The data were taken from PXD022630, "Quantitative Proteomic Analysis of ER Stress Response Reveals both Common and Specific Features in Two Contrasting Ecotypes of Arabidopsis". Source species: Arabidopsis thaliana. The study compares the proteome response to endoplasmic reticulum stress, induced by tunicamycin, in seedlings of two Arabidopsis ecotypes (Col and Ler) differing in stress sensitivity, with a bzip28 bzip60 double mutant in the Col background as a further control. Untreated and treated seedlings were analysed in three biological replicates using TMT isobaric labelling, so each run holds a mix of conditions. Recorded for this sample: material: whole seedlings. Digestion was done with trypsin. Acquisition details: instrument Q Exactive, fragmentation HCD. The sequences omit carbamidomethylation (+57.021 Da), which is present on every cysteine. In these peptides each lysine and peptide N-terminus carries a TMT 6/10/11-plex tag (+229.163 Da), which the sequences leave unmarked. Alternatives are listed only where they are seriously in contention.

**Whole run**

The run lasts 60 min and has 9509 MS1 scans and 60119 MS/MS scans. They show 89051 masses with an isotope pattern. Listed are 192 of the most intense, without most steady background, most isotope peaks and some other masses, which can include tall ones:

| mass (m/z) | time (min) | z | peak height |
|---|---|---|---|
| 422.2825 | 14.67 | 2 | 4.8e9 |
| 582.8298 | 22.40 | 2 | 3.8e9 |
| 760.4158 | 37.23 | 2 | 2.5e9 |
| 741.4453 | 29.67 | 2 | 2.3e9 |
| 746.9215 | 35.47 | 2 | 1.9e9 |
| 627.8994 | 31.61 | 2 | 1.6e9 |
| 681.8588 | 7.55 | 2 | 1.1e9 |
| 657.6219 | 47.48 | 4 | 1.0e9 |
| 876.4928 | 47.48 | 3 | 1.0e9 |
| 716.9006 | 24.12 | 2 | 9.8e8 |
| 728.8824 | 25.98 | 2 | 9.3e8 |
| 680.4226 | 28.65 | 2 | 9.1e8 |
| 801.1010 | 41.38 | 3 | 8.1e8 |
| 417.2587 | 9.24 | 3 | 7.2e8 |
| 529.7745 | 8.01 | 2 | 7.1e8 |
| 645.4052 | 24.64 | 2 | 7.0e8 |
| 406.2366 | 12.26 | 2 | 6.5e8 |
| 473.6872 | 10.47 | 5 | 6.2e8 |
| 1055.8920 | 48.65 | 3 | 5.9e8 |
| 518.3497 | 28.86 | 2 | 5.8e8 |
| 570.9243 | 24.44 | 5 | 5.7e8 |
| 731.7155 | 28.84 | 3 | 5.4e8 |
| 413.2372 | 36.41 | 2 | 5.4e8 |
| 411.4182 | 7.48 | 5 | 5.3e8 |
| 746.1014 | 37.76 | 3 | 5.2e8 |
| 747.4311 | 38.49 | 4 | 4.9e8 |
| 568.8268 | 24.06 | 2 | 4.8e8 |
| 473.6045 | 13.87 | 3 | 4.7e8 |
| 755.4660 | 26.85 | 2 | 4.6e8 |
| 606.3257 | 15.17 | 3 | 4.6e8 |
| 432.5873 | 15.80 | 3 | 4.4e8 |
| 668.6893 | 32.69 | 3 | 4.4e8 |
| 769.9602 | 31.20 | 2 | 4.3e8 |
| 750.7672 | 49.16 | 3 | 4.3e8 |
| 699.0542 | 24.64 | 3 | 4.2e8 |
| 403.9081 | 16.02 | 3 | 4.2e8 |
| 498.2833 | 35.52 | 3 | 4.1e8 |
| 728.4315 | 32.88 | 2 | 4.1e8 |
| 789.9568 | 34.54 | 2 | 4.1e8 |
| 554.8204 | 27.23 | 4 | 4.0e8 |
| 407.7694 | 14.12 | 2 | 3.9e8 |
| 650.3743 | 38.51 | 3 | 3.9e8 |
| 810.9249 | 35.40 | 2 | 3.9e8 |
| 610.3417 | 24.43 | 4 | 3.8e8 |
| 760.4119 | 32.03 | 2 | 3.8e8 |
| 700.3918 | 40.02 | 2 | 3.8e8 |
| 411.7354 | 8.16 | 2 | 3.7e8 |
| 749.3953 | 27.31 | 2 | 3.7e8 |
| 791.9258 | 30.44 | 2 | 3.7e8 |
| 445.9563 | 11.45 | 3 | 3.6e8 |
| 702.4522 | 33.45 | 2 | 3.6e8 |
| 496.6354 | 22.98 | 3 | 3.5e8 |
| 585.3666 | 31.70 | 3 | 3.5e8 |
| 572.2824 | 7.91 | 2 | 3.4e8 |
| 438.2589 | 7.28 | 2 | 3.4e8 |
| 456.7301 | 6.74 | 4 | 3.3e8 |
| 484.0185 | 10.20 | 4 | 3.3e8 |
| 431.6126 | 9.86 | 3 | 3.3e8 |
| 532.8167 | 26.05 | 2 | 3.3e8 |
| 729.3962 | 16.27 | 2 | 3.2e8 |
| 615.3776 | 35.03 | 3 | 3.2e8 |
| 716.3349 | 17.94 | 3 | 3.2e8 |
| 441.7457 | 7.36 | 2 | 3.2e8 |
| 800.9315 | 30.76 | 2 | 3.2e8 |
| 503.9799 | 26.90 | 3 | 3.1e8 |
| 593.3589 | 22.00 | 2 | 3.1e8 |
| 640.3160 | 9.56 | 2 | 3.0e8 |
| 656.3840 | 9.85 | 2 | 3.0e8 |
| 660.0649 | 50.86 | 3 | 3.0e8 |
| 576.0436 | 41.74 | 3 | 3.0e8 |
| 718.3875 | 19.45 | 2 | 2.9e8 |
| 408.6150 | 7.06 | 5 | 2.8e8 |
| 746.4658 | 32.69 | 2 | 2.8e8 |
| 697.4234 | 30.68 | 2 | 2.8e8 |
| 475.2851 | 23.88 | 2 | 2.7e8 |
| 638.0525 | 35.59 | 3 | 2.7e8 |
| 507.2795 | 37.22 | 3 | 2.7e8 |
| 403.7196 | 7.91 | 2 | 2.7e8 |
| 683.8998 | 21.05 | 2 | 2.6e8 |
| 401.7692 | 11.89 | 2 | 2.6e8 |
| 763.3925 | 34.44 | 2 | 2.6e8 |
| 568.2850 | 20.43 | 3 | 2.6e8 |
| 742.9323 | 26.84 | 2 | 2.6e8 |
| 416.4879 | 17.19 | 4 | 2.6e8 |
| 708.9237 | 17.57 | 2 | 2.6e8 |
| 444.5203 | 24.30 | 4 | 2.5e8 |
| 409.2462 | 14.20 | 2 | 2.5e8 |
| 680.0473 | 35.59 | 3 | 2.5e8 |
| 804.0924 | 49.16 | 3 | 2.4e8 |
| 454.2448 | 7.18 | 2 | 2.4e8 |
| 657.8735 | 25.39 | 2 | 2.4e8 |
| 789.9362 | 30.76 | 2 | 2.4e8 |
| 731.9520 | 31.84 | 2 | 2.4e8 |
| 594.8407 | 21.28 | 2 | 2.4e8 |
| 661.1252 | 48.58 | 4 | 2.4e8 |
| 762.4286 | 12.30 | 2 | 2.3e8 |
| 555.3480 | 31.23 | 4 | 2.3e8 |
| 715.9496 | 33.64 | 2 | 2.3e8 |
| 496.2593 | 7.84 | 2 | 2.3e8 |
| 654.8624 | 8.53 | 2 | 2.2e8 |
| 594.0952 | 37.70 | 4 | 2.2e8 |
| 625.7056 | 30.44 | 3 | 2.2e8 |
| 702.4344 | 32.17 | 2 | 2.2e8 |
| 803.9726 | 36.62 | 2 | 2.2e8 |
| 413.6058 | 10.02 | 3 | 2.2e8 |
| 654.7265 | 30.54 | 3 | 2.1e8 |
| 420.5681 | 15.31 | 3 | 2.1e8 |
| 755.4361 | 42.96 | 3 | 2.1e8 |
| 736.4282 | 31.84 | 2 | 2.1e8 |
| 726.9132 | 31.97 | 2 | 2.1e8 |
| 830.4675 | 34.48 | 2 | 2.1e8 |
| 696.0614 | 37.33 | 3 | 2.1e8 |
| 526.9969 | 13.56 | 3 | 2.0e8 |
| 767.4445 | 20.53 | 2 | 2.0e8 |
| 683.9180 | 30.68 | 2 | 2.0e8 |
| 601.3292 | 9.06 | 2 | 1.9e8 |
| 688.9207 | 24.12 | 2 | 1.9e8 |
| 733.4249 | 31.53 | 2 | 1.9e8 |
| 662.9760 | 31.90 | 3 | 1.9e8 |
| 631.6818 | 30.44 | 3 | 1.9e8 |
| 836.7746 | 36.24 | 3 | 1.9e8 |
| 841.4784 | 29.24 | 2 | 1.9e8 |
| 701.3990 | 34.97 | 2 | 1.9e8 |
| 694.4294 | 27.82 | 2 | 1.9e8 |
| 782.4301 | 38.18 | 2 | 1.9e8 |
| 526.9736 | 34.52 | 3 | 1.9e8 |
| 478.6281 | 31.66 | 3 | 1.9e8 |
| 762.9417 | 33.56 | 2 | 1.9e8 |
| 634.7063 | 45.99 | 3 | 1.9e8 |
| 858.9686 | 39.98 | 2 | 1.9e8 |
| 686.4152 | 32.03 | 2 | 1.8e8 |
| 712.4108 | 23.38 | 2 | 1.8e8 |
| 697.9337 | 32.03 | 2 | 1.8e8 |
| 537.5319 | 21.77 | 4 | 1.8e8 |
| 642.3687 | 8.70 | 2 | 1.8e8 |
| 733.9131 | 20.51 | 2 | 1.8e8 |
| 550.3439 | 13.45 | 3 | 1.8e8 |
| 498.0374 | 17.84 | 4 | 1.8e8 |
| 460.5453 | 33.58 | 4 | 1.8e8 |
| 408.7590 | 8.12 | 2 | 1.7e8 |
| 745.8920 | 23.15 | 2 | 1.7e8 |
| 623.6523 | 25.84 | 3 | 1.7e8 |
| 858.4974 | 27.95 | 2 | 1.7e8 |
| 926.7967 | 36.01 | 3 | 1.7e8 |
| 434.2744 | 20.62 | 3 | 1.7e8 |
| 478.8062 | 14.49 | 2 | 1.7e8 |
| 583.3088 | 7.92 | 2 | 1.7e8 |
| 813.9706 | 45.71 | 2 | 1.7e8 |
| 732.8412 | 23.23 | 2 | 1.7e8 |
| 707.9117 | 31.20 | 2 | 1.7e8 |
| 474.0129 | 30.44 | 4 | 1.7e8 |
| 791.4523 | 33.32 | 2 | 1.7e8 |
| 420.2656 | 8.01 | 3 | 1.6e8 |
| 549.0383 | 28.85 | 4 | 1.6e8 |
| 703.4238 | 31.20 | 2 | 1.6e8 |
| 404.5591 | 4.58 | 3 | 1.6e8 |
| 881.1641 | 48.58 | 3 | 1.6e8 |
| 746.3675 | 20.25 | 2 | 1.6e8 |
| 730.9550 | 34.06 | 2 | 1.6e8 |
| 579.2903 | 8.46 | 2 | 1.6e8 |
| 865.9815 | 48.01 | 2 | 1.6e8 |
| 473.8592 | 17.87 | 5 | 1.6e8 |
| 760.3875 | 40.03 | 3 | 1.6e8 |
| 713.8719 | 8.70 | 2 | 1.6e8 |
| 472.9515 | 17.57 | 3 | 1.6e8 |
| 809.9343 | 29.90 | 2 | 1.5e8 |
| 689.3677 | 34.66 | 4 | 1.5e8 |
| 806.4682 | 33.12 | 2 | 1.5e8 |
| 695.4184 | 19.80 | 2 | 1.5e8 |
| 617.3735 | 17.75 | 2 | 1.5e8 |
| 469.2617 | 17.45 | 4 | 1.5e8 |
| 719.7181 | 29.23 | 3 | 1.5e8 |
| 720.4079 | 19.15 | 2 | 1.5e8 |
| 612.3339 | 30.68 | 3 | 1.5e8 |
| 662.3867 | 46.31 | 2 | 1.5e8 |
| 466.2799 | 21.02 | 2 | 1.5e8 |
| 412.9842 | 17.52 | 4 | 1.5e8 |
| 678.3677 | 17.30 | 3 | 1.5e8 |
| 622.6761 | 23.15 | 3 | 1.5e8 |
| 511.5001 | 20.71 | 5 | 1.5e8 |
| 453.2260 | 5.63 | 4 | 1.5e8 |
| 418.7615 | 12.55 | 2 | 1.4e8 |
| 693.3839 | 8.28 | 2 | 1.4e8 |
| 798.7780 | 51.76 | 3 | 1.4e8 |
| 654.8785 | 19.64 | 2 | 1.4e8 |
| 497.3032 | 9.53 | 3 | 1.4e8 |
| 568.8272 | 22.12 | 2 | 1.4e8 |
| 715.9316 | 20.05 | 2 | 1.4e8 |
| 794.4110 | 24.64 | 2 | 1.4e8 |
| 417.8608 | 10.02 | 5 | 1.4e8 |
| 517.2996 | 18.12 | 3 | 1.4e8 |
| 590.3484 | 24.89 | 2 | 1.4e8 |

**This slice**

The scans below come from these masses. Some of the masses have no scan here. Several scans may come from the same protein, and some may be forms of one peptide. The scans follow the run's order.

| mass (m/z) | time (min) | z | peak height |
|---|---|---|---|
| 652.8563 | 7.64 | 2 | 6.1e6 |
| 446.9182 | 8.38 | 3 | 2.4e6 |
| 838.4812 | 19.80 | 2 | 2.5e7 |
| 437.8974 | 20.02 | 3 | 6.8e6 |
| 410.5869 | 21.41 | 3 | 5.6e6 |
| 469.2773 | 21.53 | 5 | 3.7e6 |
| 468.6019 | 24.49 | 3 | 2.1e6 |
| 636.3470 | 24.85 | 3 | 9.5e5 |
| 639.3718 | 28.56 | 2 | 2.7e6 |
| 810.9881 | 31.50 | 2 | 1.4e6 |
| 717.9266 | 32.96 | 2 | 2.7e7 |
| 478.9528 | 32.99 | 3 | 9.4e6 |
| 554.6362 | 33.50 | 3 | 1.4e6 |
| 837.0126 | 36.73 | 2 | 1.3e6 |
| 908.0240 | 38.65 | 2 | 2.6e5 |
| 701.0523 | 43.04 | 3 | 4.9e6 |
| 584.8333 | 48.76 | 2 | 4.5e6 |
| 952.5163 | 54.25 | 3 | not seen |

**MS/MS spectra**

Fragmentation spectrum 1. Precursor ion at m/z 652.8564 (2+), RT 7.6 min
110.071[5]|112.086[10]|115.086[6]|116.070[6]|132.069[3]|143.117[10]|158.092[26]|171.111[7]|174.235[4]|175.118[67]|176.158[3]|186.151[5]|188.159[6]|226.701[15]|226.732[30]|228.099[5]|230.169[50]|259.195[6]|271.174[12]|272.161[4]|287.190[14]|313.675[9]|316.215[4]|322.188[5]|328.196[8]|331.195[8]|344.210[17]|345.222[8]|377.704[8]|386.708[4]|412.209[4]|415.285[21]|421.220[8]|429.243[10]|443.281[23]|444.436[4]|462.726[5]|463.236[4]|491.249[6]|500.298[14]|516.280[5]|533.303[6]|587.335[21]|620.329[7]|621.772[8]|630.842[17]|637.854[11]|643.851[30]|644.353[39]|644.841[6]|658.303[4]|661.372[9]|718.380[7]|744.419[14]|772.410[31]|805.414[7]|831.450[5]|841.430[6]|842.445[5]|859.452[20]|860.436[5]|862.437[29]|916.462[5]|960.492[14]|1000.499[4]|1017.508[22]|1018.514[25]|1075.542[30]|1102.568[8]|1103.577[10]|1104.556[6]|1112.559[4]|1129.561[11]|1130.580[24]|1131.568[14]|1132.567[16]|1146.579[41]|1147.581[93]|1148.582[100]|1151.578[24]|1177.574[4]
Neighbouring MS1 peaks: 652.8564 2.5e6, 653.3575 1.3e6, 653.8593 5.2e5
Best candidate: GGVGSGQSTGLR
Posterior probability: 99%
Close rivals: none
Peak annotations:
112.09  immonium R-NH3
143.12  int. GL-CO
158.09  y1-NH3+
171.11  int. GL
175.12  y1+
230.17  cleaved tag
259.20  a1+
271.17  y2-NH3+
272.16  int. TGL
287.19  b1+
316.22  a2+
328.20  y3-NH3+
344.21  b2+
345.22  y3+
415.29  a3+
429.24  y4-NH3+
443.28  b3+
500.30  b4+
516.28  y5-NH3+
533.30  y5+
587.34  b5+
643.85  p-H2O++
644.35  b6+
661.37  y6+
718.38  y7+
744.42  a7+
772.41  b7+
805.41  y8+
831.45  a8+
841.43  b8-H2O+
842.45  b8-H2O+ iso1
859.45  b8+
862.44  y9+
960.49  b9+
1000.50  b10-NH3+
1017.51  b10+
1018.51  y11+
1130.58  b11+
1131.57  b11+ iso1
1132.57  b11+ iso2

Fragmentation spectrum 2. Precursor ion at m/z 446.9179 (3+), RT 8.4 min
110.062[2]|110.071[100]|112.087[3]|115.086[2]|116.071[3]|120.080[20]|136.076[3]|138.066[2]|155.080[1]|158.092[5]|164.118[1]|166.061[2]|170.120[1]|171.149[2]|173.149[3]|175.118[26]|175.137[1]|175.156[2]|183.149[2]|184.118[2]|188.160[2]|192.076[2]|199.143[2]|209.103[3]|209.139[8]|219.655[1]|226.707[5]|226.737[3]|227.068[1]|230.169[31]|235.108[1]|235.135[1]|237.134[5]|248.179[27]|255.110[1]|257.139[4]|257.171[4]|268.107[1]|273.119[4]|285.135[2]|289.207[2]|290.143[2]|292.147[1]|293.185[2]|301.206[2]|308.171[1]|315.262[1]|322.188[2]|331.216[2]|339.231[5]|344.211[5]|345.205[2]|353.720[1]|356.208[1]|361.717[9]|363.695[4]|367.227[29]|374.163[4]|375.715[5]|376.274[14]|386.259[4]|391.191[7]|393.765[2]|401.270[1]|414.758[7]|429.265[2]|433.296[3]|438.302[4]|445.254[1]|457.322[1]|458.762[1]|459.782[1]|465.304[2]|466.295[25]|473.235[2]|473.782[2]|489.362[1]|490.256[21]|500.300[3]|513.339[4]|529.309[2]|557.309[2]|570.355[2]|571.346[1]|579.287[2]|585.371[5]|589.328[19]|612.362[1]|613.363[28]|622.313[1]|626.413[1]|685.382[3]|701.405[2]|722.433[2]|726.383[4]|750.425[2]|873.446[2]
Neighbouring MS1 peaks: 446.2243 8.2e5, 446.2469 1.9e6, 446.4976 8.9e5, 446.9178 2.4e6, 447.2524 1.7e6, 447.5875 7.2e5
Best candidate: HVFHVVTDR
Posterior probability: 99%
Close rivals: none
Peak annotations:
110.07  immonium H
112.09  immonium R-NH3
120.08  immonium F
158.09  y1-NH3+
171.15  int. VV-CO
175.12  y1+
184.12  b1++
199.14  int. VV
209.14  int. HV-CO
230.17  cleaved tag
237.13  int. HV
257.14  int. FH-CO
273.12  y2-NH3+
285.14  int. FH
290.14  y2+
339.23  a1+
363.70  y6++
367.23  b1+
374.16  y3-NH3+
375.72  b4++
391.19  y3+
438.30  a2+
466.30  b2+
473.24  y4-NH3+
490.26  y4+
585.37  a3+
589.33  y5+
613.36  b3+
722.43  a4+
726.38  y6+
750.43  b4+
873.45  y7+

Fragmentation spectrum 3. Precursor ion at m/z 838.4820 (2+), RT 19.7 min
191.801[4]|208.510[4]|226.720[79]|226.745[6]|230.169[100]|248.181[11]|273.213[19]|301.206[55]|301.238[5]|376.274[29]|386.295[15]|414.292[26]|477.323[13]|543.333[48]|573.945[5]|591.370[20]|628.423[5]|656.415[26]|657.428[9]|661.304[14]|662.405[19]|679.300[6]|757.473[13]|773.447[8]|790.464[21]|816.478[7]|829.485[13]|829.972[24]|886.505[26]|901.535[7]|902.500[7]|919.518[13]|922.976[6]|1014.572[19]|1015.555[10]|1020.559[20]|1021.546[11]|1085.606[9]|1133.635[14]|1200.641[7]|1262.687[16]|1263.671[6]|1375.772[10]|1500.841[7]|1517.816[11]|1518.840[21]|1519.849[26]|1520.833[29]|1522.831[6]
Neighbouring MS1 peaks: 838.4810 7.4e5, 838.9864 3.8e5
Best candidate: AIELTEQANTK
Posterior probability: 99%
Close rivals: none
Peak annotations:
230.17  cleaved tag
273.21  a1+
301.21  b1+
376.27  y1+
386.30  a2+
414.29  b2+
477.32  y2+
543.33  b3+
591.37  y3+
628.42  a4+
656.42  b4+
657.43  b4+ iso1
662.41  y4+
757.47  b5+
773.45  y5-NH3+
790.46  y5+
829.49  p-H2O++
829.97  p-NH3++
886.51  b6+
902.50  y6-NH3+
919.52  y6+
1014.57  b7+
1020.56  y7+
1021.55  y7+ iso1
1085.61  b8+
1133.64  y8+
1262.69  y9+
1263.67  y9+ iso1
1375.77  y10+

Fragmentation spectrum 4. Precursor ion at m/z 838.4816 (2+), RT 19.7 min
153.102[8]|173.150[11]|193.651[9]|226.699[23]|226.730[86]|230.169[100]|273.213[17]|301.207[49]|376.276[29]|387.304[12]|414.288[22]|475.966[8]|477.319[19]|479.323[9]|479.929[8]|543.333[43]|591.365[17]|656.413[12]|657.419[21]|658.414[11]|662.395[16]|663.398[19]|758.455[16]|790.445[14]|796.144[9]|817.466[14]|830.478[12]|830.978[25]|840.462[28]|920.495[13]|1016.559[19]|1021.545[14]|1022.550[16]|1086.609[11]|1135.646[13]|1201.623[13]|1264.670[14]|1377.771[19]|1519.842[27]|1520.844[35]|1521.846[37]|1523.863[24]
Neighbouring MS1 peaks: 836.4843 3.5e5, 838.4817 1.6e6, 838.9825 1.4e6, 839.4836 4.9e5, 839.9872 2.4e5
Same precursor as scan 3 and at about the same time. Shared peaks include that scan's b1+, b2+, b3+, b4+, y1+, y2+, y3+ and y4+.
Best candidate: AIELTEQANTK
Posterior probability: 99%
Close rivals: none
Peak annotations:
230.17  cleaved tag
273.21  a1+
301.21  b1+
376.28  y1+
414.29  b2+
477.32  y2+
543.33  b3+
591.37  y3+
656.41  b4+
662.40  y4+
790.45  y5+

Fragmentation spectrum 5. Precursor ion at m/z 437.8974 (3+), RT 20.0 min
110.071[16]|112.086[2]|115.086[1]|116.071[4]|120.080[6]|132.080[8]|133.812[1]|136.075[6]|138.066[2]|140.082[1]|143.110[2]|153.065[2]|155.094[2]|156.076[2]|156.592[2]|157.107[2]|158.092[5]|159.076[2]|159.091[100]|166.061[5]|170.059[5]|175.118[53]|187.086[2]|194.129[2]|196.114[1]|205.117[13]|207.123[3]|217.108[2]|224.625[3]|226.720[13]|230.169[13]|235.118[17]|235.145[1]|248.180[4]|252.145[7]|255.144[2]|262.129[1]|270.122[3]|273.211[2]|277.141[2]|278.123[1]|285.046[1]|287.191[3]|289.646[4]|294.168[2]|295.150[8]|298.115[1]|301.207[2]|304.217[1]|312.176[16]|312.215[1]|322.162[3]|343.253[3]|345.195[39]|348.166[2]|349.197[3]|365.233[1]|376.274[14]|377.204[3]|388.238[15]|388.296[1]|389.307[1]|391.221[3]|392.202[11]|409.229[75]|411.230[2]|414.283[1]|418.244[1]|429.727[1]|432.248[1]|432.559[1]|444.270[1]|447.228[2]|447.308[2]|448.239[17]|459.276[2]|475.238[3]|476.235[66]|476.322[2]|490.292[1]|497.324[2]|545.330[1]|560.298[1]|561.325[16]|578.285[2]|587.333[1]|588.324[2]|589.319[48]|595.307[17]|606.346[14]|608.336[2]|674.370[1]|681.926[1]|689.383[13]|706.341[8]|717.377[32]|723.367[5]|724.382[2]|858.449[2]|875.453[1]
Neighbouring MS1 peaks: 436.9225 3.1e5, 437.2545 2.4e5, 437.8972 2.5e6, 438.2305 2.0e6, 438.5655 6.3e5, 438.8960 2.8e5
Best candidate: DMLQWPHR
Posterior probability: 99%
Close rivals: none
Peak annotations:
110.07  immonium H
112.09  immonium R-NH3
156.59  y2++
157.11  y1-H2O+
158.09  y1-NH3+
159.09  immonium W
175.12  y1+
205.12  y3++
207.12  int. PH-CO
230.17  cleaved tag
235.12  int. PH
289.65  y4-NH3++
294.17  y2-H2O+
295.15  y2-NH3+
312.18  y2+
345.20  b1+
391.22  y3-H2O+
392.20  y3-NH3+
409.23  y3+
448.24  a2+
476.24  b2+
561.33  a3+
578.29  y4-NH3+
589.32  b3+
595.31  y4+
689.38  a4+
706.34  y5-NH3+
717.38  b4+
723.37  y5+
724.38  y5+ iso1

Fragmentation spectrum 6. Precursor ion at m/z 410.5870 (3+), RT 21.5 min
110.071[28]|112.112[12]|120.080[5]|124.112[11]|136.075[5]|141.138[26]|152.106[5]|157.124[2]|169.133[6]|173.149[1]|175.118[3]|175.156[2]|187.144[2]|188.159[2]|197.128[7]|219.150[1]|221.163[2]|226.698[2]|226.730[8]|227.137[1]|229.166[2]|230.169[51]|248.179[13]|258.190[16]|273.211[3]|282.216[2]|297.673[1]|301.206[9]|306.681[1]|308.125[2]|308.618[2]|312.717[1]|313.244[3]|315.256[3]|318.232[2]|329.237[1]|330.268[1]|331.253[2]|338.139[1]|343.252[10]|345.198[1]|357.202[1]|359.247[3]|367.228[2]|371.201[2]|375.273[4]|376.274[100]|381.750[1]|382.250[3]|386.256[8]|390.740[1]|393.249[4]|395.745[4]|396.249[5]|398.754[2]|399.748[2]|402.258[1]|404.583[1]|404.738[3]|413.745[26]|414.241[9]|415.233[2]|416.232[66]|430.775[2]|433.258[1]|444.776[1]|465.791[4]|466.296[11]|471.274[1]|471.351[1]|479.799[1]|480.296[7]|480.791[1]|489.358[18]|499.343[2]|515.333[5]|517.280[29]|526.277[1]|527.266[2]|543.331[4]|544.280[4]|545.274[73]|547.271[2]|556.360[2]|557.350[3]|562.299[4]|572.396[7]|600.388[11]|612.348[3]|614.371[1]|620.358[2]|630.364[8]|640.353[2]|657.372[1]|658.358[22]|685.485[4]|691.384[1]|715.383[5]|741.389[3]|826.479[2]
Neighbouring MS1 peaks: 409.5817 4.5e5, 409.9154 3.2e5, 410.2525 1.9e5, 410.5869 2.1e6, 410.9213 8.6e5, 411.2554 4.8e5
Best candidate: ADELT[Dehydrated]LK
Posterior probability: 90%
Close rivals: none
Peak annotations:
169.13  int. LT[Dehydrated]-CO
197.13  int. LT[Dehydrated]
229.17  y4+++
230.17  cleaved tag
273.21  a1+
301.21  b1+
359.25  y1-NH3+
376.27  y1+
398.75  y5-H2O++
404.58  p-H2O+++
416.23  b2+
471.35  y2-H2O+
489.36  y2+
517.28  a3+
527.27  b3-H2O+
545.27  b3+
572.40  y3+
630.36  a4+
640.35  b4-H2O+
658.36  b4+
685.49  y4+
741.39  b5+

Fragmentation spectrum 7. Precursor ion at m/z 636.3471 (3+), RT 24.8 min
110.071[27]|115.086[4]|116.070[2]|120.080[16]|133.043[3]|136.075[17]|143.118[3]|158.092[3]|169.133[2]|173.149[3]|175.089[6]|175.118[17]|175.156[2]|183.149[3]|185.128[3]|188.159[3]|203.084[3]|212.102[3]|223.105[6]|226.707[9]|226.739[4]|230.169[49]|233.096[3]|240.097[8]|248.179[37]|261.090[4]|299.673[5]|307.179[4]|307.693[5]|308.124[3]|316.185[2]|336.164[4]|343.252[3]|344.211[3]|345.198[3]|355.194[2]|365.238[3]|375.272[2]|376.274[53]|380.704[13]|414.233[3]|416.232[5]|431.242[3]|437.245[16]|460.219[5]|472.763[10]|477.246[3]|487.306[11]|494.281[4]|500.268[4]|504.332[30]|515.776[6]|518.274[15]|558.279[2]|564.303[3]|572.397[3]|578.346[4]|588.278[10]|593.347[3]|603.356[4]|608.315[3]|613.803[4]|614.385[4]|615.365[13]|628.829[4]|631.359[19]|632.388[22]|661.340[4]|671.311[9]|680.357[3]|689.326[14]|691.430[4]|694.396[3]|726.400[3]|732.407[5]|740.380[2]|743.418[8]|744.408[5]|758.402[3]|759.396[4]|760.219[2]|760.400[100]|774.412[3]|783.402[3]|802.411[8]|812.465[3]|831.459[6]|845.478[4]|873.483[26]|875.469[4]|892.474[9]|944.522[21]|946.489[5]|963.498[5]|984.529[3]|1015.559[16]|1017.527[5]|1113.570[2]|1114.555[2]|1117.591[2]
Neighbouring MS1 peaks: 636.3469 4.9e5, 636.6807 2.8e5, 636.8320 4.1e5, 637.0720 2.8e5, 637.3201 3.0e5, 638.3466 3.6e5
Best candidate: NSSLELAAMEQQK
Posterior probability: 99%
Close rivals: none
Peak annotations:
175.09  int. AM-CO
185.13  int. LA
203.08  int. AM
230.17  cleaved tag
233.10  int. ME-CO
261.09  int. ME
344.21  b1+
376.27  y1+
431.24  b2+
487.31  y2-NH3+
500.27  b3-H2O+
504.33  y2+
518.27  b3+
603.36  a4+
614.39  y3-H2O+
615.37  y3-NH3+
631.36  b4+
632.39  y3+
732.41  a5+
743.42  y4-H2O+
744.41  y4-NH3+
760.40  b5+
845.48  a6+
873.48  b6+
892.47  y5+
944.52  b7+
946.49  y6-NH3+
1015.56  b8+
1017.53  y7-NH3+

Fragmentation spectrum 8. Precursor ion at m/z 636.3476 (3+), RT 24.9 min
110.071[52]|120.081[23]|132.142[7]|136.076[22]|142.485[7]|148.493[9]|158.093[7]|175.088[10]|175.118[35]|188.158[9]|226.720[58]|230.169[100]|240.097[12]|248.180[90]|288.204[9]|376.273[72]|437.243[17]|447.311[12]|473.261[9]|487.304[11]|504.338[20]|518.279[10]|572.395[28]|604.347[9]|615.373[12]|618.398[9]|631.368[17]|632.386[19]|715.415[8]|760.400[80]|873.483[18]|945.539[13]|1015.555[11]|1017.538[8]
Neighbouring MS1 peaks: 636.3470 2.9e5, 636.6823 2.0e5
Same precursor as scan 7 and at about the same time. Recurring here: scan 7's b3+, b4+, b5+, b6+, b8+, y1+, y2+ and y3+.
Best candidate: NSSLELAAMEQQK
Posterior probability: 99%
Close rivals: none
Peak annotations:
230.17  cleaved tag
376.27  y1+
473.26  y6-H2O++
487.30  y2-NH3+
504.34  y2+
518.28  b3+
615.37  y3-NH3+
631.37  b4+
632.39  y3+
760.40  b5+
873.48  b6+
1015.56  b8+
1017.54  y7-NH3+

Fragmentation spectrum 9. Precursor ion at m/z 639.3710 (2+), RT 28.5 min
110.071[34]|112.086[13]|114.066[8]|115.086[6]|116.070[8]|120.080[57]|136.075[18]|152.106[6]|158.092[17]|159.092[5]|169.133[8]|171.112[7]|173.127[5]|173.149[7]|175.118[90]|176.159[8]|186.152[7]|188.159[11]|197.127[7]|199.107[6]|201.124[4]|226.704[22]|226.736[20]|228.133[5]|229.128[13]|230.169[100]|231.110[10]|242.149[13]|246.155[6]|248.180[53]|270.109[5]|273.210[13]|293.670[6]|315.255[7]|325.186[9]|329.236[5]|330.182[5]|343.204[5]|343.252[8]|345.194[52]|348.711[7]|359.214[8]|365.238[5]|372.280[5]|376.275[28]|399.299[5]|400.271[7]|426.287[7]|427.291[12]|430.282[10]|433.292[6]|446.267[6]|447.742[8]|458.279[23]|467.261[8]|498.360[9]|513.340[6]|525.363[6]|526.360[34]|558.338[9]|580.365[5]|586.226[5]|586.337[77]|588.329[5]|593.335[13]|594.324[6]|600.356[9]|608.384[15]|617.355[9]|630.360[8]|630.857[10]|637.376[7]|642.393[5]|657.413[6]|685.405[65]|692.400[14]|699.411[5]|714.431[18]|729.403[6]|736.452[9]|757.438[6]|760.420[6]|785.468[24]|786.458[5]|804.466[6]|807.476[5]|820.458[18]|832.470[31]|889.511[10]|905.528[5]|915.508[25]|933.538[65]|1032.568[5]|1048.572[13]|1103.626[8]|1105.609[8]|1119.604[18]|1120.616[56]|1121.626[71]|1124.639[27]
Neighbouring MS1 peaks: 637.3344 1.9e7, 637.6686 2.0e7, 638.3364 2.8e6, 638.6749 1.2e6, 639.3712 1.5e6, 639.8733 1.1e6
Best candidate: DLQVFTVAR
Posterior probability: 99%
Close rivals: none
Peak annotations:
112.09  immonium R-NH3
120.08  immonium F
158.09  y1-NH3+
159.09  y1-NH3+ iso1
175.12  y1+
229.13  y2-NH3+
230.17  cleaved tag
246.16  y2+
345.19  b1+
430.28  a2+
446.27  y4+
458.28  b2+
558.34  a3+
586.34  b3+
593.34  y5+
630.36  p-H2O++
630.86  p-NH3++
657.41  a4+
685.41  b4+
692.40  y6+
804.47  a5+
820.46  y7+
832.47  b5+
915.51  b6-H2O+
1032.57  b7+
1103.63  b8+

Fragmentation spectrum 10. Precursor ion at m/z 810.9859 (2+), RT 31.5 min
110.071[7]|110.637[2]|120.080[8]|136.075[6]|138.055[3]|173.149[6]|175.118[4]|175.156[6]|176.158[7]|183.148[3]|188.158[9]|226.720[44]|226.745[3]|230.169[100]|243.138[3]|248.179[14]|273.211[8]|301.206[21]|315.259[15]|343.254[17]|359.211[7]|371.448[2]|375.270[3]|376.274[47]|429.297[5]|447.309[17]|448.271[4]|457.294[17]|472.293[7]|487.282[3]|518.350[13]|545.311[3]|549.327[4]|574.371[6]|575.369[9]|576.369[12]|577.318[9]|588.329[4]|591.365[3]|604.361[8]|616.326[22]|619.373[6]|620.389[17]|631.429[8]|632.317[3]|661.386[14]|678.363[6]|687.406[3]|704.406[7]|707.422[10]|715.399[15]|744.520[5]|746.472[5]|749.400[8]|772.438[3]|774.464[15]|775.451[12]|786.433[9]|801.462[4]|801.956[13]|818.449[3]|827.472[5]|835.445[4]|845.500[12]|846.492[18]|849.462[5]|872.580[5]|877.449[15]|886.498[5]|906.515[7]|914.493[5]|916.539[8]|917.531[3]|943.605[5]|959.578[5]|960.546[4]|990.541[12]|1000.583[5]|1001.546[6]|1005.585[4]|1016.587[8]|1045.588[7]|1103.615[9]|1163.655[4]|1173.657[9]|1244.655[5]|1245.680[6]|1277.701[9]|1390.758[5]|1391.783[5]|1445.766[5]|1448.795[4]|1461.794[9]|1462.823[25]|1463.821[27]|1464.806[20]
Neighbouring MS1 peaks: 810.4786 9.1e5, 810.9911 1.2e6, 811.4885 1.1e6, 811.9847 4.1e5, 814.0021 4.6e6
Best candidate: AFETAQIIAAK
Posterior probability: 99%
Close rivals: none
Peak annotations:
120.08  immonium F
230.17  cleaved tag
273.21  a1+
301.21  b1+
376.27  y1+
429.30  y2-H2O+
447.31  y2+
448.27  b2+
518.35  y3+
549.33  a3+
577.32  b3+
631.43  y4+
678.36  b4+
744.52  y5+
749.40  b5+
849.46  a6+
872.58  y6+
877.45  b6+
943.61  y7+
990.54  b7+
1103.62  b8+
1245.68  b10+
Likely interfering peptide: LNFGLAAEQAK (2+, m/z 810.48): b2+ 457.29, y3+ 575.37, b3+ 604.36, b4+ 661.39, y4+ 704.41, b5+ 774.46, y5+ 775.45, b6+ 845.50, y6+ 846.49, b7+ 916.54, y7+ 959.58, y8+ 1016.59, b8+ 1045.59, y9+ 1163.66, y10+ 1277.70

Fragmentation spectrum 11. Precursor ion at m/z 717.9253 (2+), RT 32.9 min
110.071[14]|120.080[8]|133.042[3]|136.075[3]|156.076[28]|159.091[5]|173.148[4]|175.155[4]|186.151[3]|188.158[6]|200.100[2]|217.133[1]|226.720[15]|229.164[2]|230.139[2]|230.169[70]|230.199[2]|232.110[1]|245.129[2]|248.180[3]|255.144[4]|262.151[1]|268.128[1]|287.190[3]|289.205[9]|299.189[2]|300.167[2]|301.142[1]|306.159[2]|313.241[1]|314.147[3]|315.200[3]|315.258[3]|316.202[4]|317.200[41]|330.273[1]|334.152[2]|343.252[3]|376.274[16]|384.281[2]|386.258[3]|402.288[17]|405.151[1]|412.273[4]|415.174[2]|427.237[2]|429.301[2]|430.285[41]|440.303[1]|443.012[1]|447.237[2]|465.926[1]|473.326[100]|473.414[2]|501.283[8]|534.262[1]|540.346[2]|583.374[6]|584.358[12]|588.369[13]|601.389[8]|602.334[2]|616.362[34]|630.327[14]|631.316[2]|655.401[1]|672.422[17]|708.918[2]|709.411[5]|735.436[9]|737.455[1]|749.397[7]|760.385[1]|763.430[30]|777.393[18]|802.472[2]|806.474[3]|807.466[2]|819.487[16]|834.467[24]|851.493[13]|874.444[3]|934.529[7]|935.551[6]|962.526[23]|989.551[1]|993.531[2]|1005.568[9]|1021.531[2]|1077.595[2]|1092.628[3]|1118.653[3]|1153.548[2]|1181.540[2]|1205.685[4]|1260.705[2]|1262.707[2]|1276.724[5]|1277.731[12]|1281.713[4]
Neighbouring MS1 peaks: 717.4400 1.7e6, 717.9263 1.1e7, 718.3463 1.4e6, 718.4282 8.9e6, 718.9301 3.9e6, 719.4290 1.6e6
Best candidate: SLWFAQPK
Posterior probability: 99%
Close rivals: none
Peak annotations:
120.08  immonium F
159.09  immonium W
200.10  int. AQ
230.17  cleaved tag
289.21  a1+
300.17  int. LW
306.16  int. WF-CO
317.20  b1+
334.15  int. WF
376.27  y1+
402.29  a2+
412.27  b2-H2O+
430.29  b2+
447.24  int. LWF
473.33  y2+
583.37  y3-H2O+
584.36  y3-NH3+
588.37  a3+
601.39  y3+
616.36  b3+
655.40  y4-NH3+
672.42  y4+
708.92  p-H2O++
709.41  p-NH3++
735.44  a4+
763.43  b4+
806.47  a5+
807.47  a5+ iso1
819.49  y5+
834.47  b5+
934.53  a6+
962.53  b6+
1005.57  y6+
1118.65  y7+

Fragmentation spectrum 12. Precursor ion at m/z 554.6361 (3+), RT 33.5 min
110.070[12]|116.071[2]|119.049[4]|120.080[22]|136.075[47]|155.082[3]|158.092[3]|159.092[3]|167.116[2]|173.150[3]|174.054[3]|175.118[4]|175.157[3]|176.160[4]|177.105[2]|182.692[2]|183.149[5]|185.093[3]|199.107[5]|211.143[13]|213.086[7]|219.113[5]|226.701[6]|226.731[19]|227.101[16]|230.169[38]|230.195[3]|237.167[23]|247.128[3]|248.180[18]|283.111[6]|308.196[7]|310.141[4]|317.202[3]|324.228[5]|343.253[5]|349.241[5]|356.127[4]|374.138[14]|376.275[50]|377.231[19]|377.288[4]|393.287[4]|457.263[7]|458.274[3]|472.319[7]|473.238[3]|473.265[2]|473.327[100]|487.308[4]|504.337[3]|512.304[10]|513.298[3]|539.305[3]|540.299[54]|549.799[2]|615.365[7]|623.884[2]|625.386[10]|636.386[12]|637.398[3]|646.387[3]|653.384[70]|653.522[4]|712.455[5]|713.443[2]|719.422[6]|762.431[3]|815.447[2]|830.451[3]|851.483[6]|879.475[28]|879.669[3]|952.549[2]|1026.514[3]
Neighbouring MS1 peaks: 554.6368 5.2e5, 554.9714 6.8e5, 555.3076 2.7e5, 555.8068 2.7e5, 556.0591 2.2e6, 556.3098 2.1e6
Best candidate: FYLPEM[Oxidation]YPK
Posterior probability: 99%
Close rivals: none
Peak annotations:
120.08  immonium F
136.08  immonium Y
183.15  int. LP-CO
199.11  int. PE-CO
211.14  int. LP
227.10  int. PE
230.17  cleaved tag
237.17  y2++
349.24  a1+
356.13  int. PEM[Oxidation]-H2O
374.14  int. PEM[Oxidation]
376.28  y1+
473.33  y2+
512.30  a2+
540.30  b2+
625.39  a3+
636.39  y3+
637.40  y3+ iso1
653.38  b3+
719.42  y4-CH4SO+
851.48  a5+
879.48  b5+
1026.51  b6+

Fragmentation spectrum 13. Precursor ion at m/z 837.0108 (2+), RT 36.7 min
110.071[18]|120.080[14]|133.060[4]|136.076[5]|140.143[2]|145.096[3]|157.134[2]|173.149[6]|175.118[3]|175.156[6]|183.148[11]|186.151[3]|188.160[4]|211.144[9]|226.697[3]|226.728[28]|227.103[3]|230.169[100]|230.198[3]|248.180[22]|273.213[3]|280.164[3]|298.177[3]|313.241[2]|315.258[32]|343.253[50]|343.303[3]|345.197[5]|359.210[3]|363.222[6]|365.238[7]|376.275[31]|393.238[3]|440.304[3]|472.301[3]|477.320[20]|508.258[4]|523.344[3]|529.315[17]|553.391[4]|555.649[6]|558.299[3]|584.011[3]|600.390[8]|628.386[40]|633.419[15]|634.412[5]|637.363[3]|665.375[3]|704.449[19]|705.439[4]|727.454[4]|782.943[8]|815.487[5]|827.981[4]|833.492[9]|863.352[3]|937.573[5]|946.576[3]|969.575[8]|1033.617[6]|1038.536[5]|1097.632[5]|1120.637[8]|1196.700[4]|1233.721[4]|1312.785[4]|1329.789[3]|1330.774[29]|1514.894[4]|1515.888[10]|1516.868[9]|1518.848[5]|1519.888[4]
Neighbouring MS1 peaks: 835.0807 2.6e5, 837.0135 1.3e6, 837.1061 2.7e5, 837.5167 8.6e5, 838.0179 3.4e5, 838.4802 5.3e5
Best candidate: LPLSSLEAGVTK
Posterior probability: 99%
Close rivals: none
Peak annotations:
230.17  cleaved tag
280.16  int. PLS-H2O
298.18  int. PLS
315.26  a1+
343.25  b1+
376.28  y1+
440.30  b2+
477.32  y2+
553.39  b3+
633.42  y4+
634.41  y4+ iso1
704.45  y5+
727.45  b5+
815.49  y6-H2O+
833.49  y6+
946.58  y7+
969.58  b7+
1033.62  y8+
1097.63  b9+
1120.64  y9+
1196.70  b10+
1233.72  y10+
1330.77  y11+

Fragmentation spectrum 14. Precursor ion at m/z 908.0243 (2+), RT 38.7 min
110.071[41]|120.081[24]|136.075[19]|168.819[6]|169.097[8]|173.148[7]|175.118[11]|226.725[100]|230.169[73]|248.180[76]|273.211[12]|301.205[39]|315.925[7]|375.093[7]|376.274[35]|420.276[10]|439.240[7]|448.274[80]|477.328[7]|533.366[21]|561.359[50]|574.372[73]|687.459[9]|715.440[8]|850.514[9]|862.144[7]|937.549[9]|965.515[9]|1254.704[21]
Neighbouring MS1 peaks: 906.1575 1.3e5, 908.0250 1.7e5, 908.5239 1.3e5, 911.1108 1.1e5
Best candidate: AFIPGYSYLPTK
Posterior probability: 99%
Close rivals: none
Peak annotations:
120.08  immonium F
136.08  immonium Y
230.17  cleaved tag
273.21  a1+
301.21  b1+
376.27  y1+
420.28  a2+
448.27  b2+
477.33  y2+
533.37  a3+
561.36  b3+
574.37  y3+
687.46  y4+
715.44  b5+
850.51  y5+
937.55  y6+
965.52  b7+
1254.70  y9+

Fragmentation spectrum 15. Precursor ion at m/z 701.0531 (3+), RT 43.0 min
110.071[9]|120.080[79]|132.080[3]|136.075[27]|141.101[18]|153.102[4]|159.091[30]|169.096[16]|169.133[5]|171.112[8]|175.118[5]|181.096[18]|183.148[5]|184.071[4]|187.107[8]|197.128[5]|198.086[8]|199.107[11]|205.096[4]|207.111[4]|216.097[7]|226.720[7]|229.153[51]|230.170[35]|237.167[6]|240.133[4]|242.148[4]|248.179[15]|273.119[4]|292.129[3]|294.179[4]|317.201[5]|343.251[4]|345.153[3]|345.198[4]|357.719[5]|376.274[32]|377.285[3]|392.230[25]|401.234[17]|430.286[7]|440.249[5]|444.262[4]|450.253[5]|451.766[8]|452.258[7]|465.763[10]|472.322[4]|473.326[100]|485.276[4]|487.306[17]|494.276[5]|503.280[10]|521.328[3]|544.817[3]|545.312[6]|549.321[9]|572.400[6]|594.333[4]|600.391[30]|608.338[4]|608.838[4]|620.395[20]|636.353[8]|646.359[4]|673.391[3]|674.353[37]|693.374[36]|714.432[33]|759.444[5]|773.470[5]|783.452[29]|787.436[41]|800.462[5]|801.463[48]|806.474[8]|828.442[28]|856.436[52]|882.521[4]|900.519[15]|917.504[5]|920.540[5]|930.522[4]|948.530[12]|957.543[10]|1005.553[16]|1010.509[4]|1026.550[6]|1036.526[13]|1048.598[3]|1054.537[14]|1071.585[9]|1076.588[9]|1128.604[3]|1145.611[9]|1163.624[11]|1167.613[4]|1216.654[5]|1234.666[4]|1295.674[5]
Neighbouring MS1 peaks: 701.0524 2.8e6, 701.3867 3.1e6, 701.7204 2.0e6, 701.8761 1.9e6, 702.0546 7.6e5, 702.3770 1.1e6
Best candidate: YGVSGYPTIQWFPK
Posterior probability: 99%
Close rivals: none
Peak annotations:
120.08  immonium F
136.08  immonium Y
159.09  immonium W
230.17  cleaved tag
237.17  y2++
376.27  y1+
440.25  int. PTIQ
450.25  b2+
473.33  y2+
521.33  a3+
549.32  b3+
620.40  y3+
636.35  b4+
693.37  b5+
806.47  y4+
828.44  a6+
856.44  b6+
917.50  y5-NH3+
1026.55  a8+
1036.53  b8-H2O+
1054.54  b8+
1167.61  b9+
1295.67  b10+

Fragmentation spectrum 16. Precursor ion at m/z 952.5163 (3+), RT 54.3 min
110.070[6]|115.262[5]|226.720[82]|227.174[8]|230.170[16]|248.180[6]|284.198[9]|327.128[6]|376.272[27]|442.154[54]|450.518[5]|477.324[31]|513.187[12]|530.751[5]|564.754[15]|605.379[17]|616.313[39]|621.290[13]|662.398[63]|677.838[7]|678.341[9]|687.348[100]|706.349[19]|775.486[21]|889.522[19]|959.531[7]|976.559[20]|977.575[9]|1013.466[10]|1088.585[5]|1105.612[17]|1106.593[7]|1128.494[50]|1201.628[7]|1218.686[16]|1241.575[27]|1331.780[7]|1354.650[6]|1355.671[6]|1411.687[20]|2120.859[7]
Best candidate: EAGEAPNDDLLGILLESNLGQTK
Posterior probability: 99%
Close rivals: none
Peak annotations:
227.17  int. LL
230.17  cleaved tag
284.20  int. LLG
327.13  int. PND
376.27  y1+
442.15  int. PNDD
477.32  y2+
605.38  y3+
616.31  b4+
662.40  y4+
687.35  b5+
775.49  y5+
889.52  y6+
959.53  y7-NH3+
976.56  y7+
977.58  y7+ iso1
1013.47  b8+
1088.59  y8-NH3+
1105.61  y8+
1128.49  b9+
1218.69  y9+
1241.58  b10+
1331.78  y10+
1354.65  b11+
1355.67  b11+ iso1
1411.69  b12+

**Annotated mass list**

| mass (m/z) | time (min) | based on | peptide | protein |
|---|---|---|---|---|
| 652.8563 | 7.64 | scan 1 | GGVGSGQSTGLR | GAUT9 |
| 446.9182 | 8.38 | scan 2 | HVFHVVTDR | GAUT9 |
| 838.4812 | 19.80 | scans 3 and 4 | AIELTEQANTK | rps3 |
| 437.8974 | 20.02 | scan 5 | DMLQWPHR | CLB |
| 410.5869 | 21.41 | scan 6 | ADELT[Dehydrated]LK | PDIL2-1 |
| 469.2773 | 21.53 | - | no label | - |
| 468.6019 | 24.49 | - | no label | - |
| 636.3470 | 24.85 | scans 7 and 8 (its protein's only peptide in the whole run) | NSSLELAAMEQQK | IDN2 (rests on one peptide) |
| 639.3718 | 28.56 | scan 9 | DLQVFTVAR | CLB |
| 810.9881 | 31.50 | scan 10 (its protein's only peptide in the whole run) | AFETAQIIAAK | At3g50520 (rests on one peptide) |
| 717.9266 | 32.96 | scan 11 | SLWFAQPK | rps3 |
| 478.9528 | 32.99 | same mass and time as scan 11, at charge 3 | SLWFAQPK | rps3 |
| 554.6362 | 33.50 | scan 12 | FYLPEM[Oxidation]YPK | GAUT9 (or a close relative) |
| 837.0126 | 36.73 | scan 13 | LPLSSLEAGVTK | CLB |
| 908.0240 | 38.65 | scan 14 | AFIPGYSYLPTK | CYP72A11 (or a close relative) |
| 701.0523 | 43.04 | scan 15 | YGVSGYPTIQWFPK | PDIL2-1 |
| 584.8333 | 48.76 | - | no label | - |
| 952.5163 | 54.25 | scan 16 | EAGEAPNDDLLGILLESNLGQTK | CYP72A11 |

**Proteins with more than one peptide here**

- Scans 1, 2 and 12: 3 peptides of Probable galacturonosyltransferase 9 (GAUT9, Q9FWA4). These scans cover residues 10-21, 279-287 and 370-378 of its 561 residues. 1 of the peptides could also come from a close relative.
- Scans 3, 4 and 11: 2 peptides of Small ribosomal subunit protein uS3c (rps3, P56798). These scans cover residues 20-27 and 148-158 of its 218 residues.
- Scans 5, 9 and 13: 3 peptides of Calcium-dependent lipid-binding protein (CLB, Q9LEX1). These scans cover residues 169-177, 235-242 and 347-358 of its 510 residues.
- Scans 6 and 15: 2 peptides of Protein disulfide-isomerase like 2-1 (PDIL2-1, O22263). These scans cover residues 92-105 and 344-350 of its 361 residues.
- Scans 14 and 16: 2 peptides of Cytochrome P450 72A11 (CYP72A11, Q9LUC9). These scans cover residues 242-253 and 281-303 of its 512 residues. 1 of the peptides could also come from a close relative.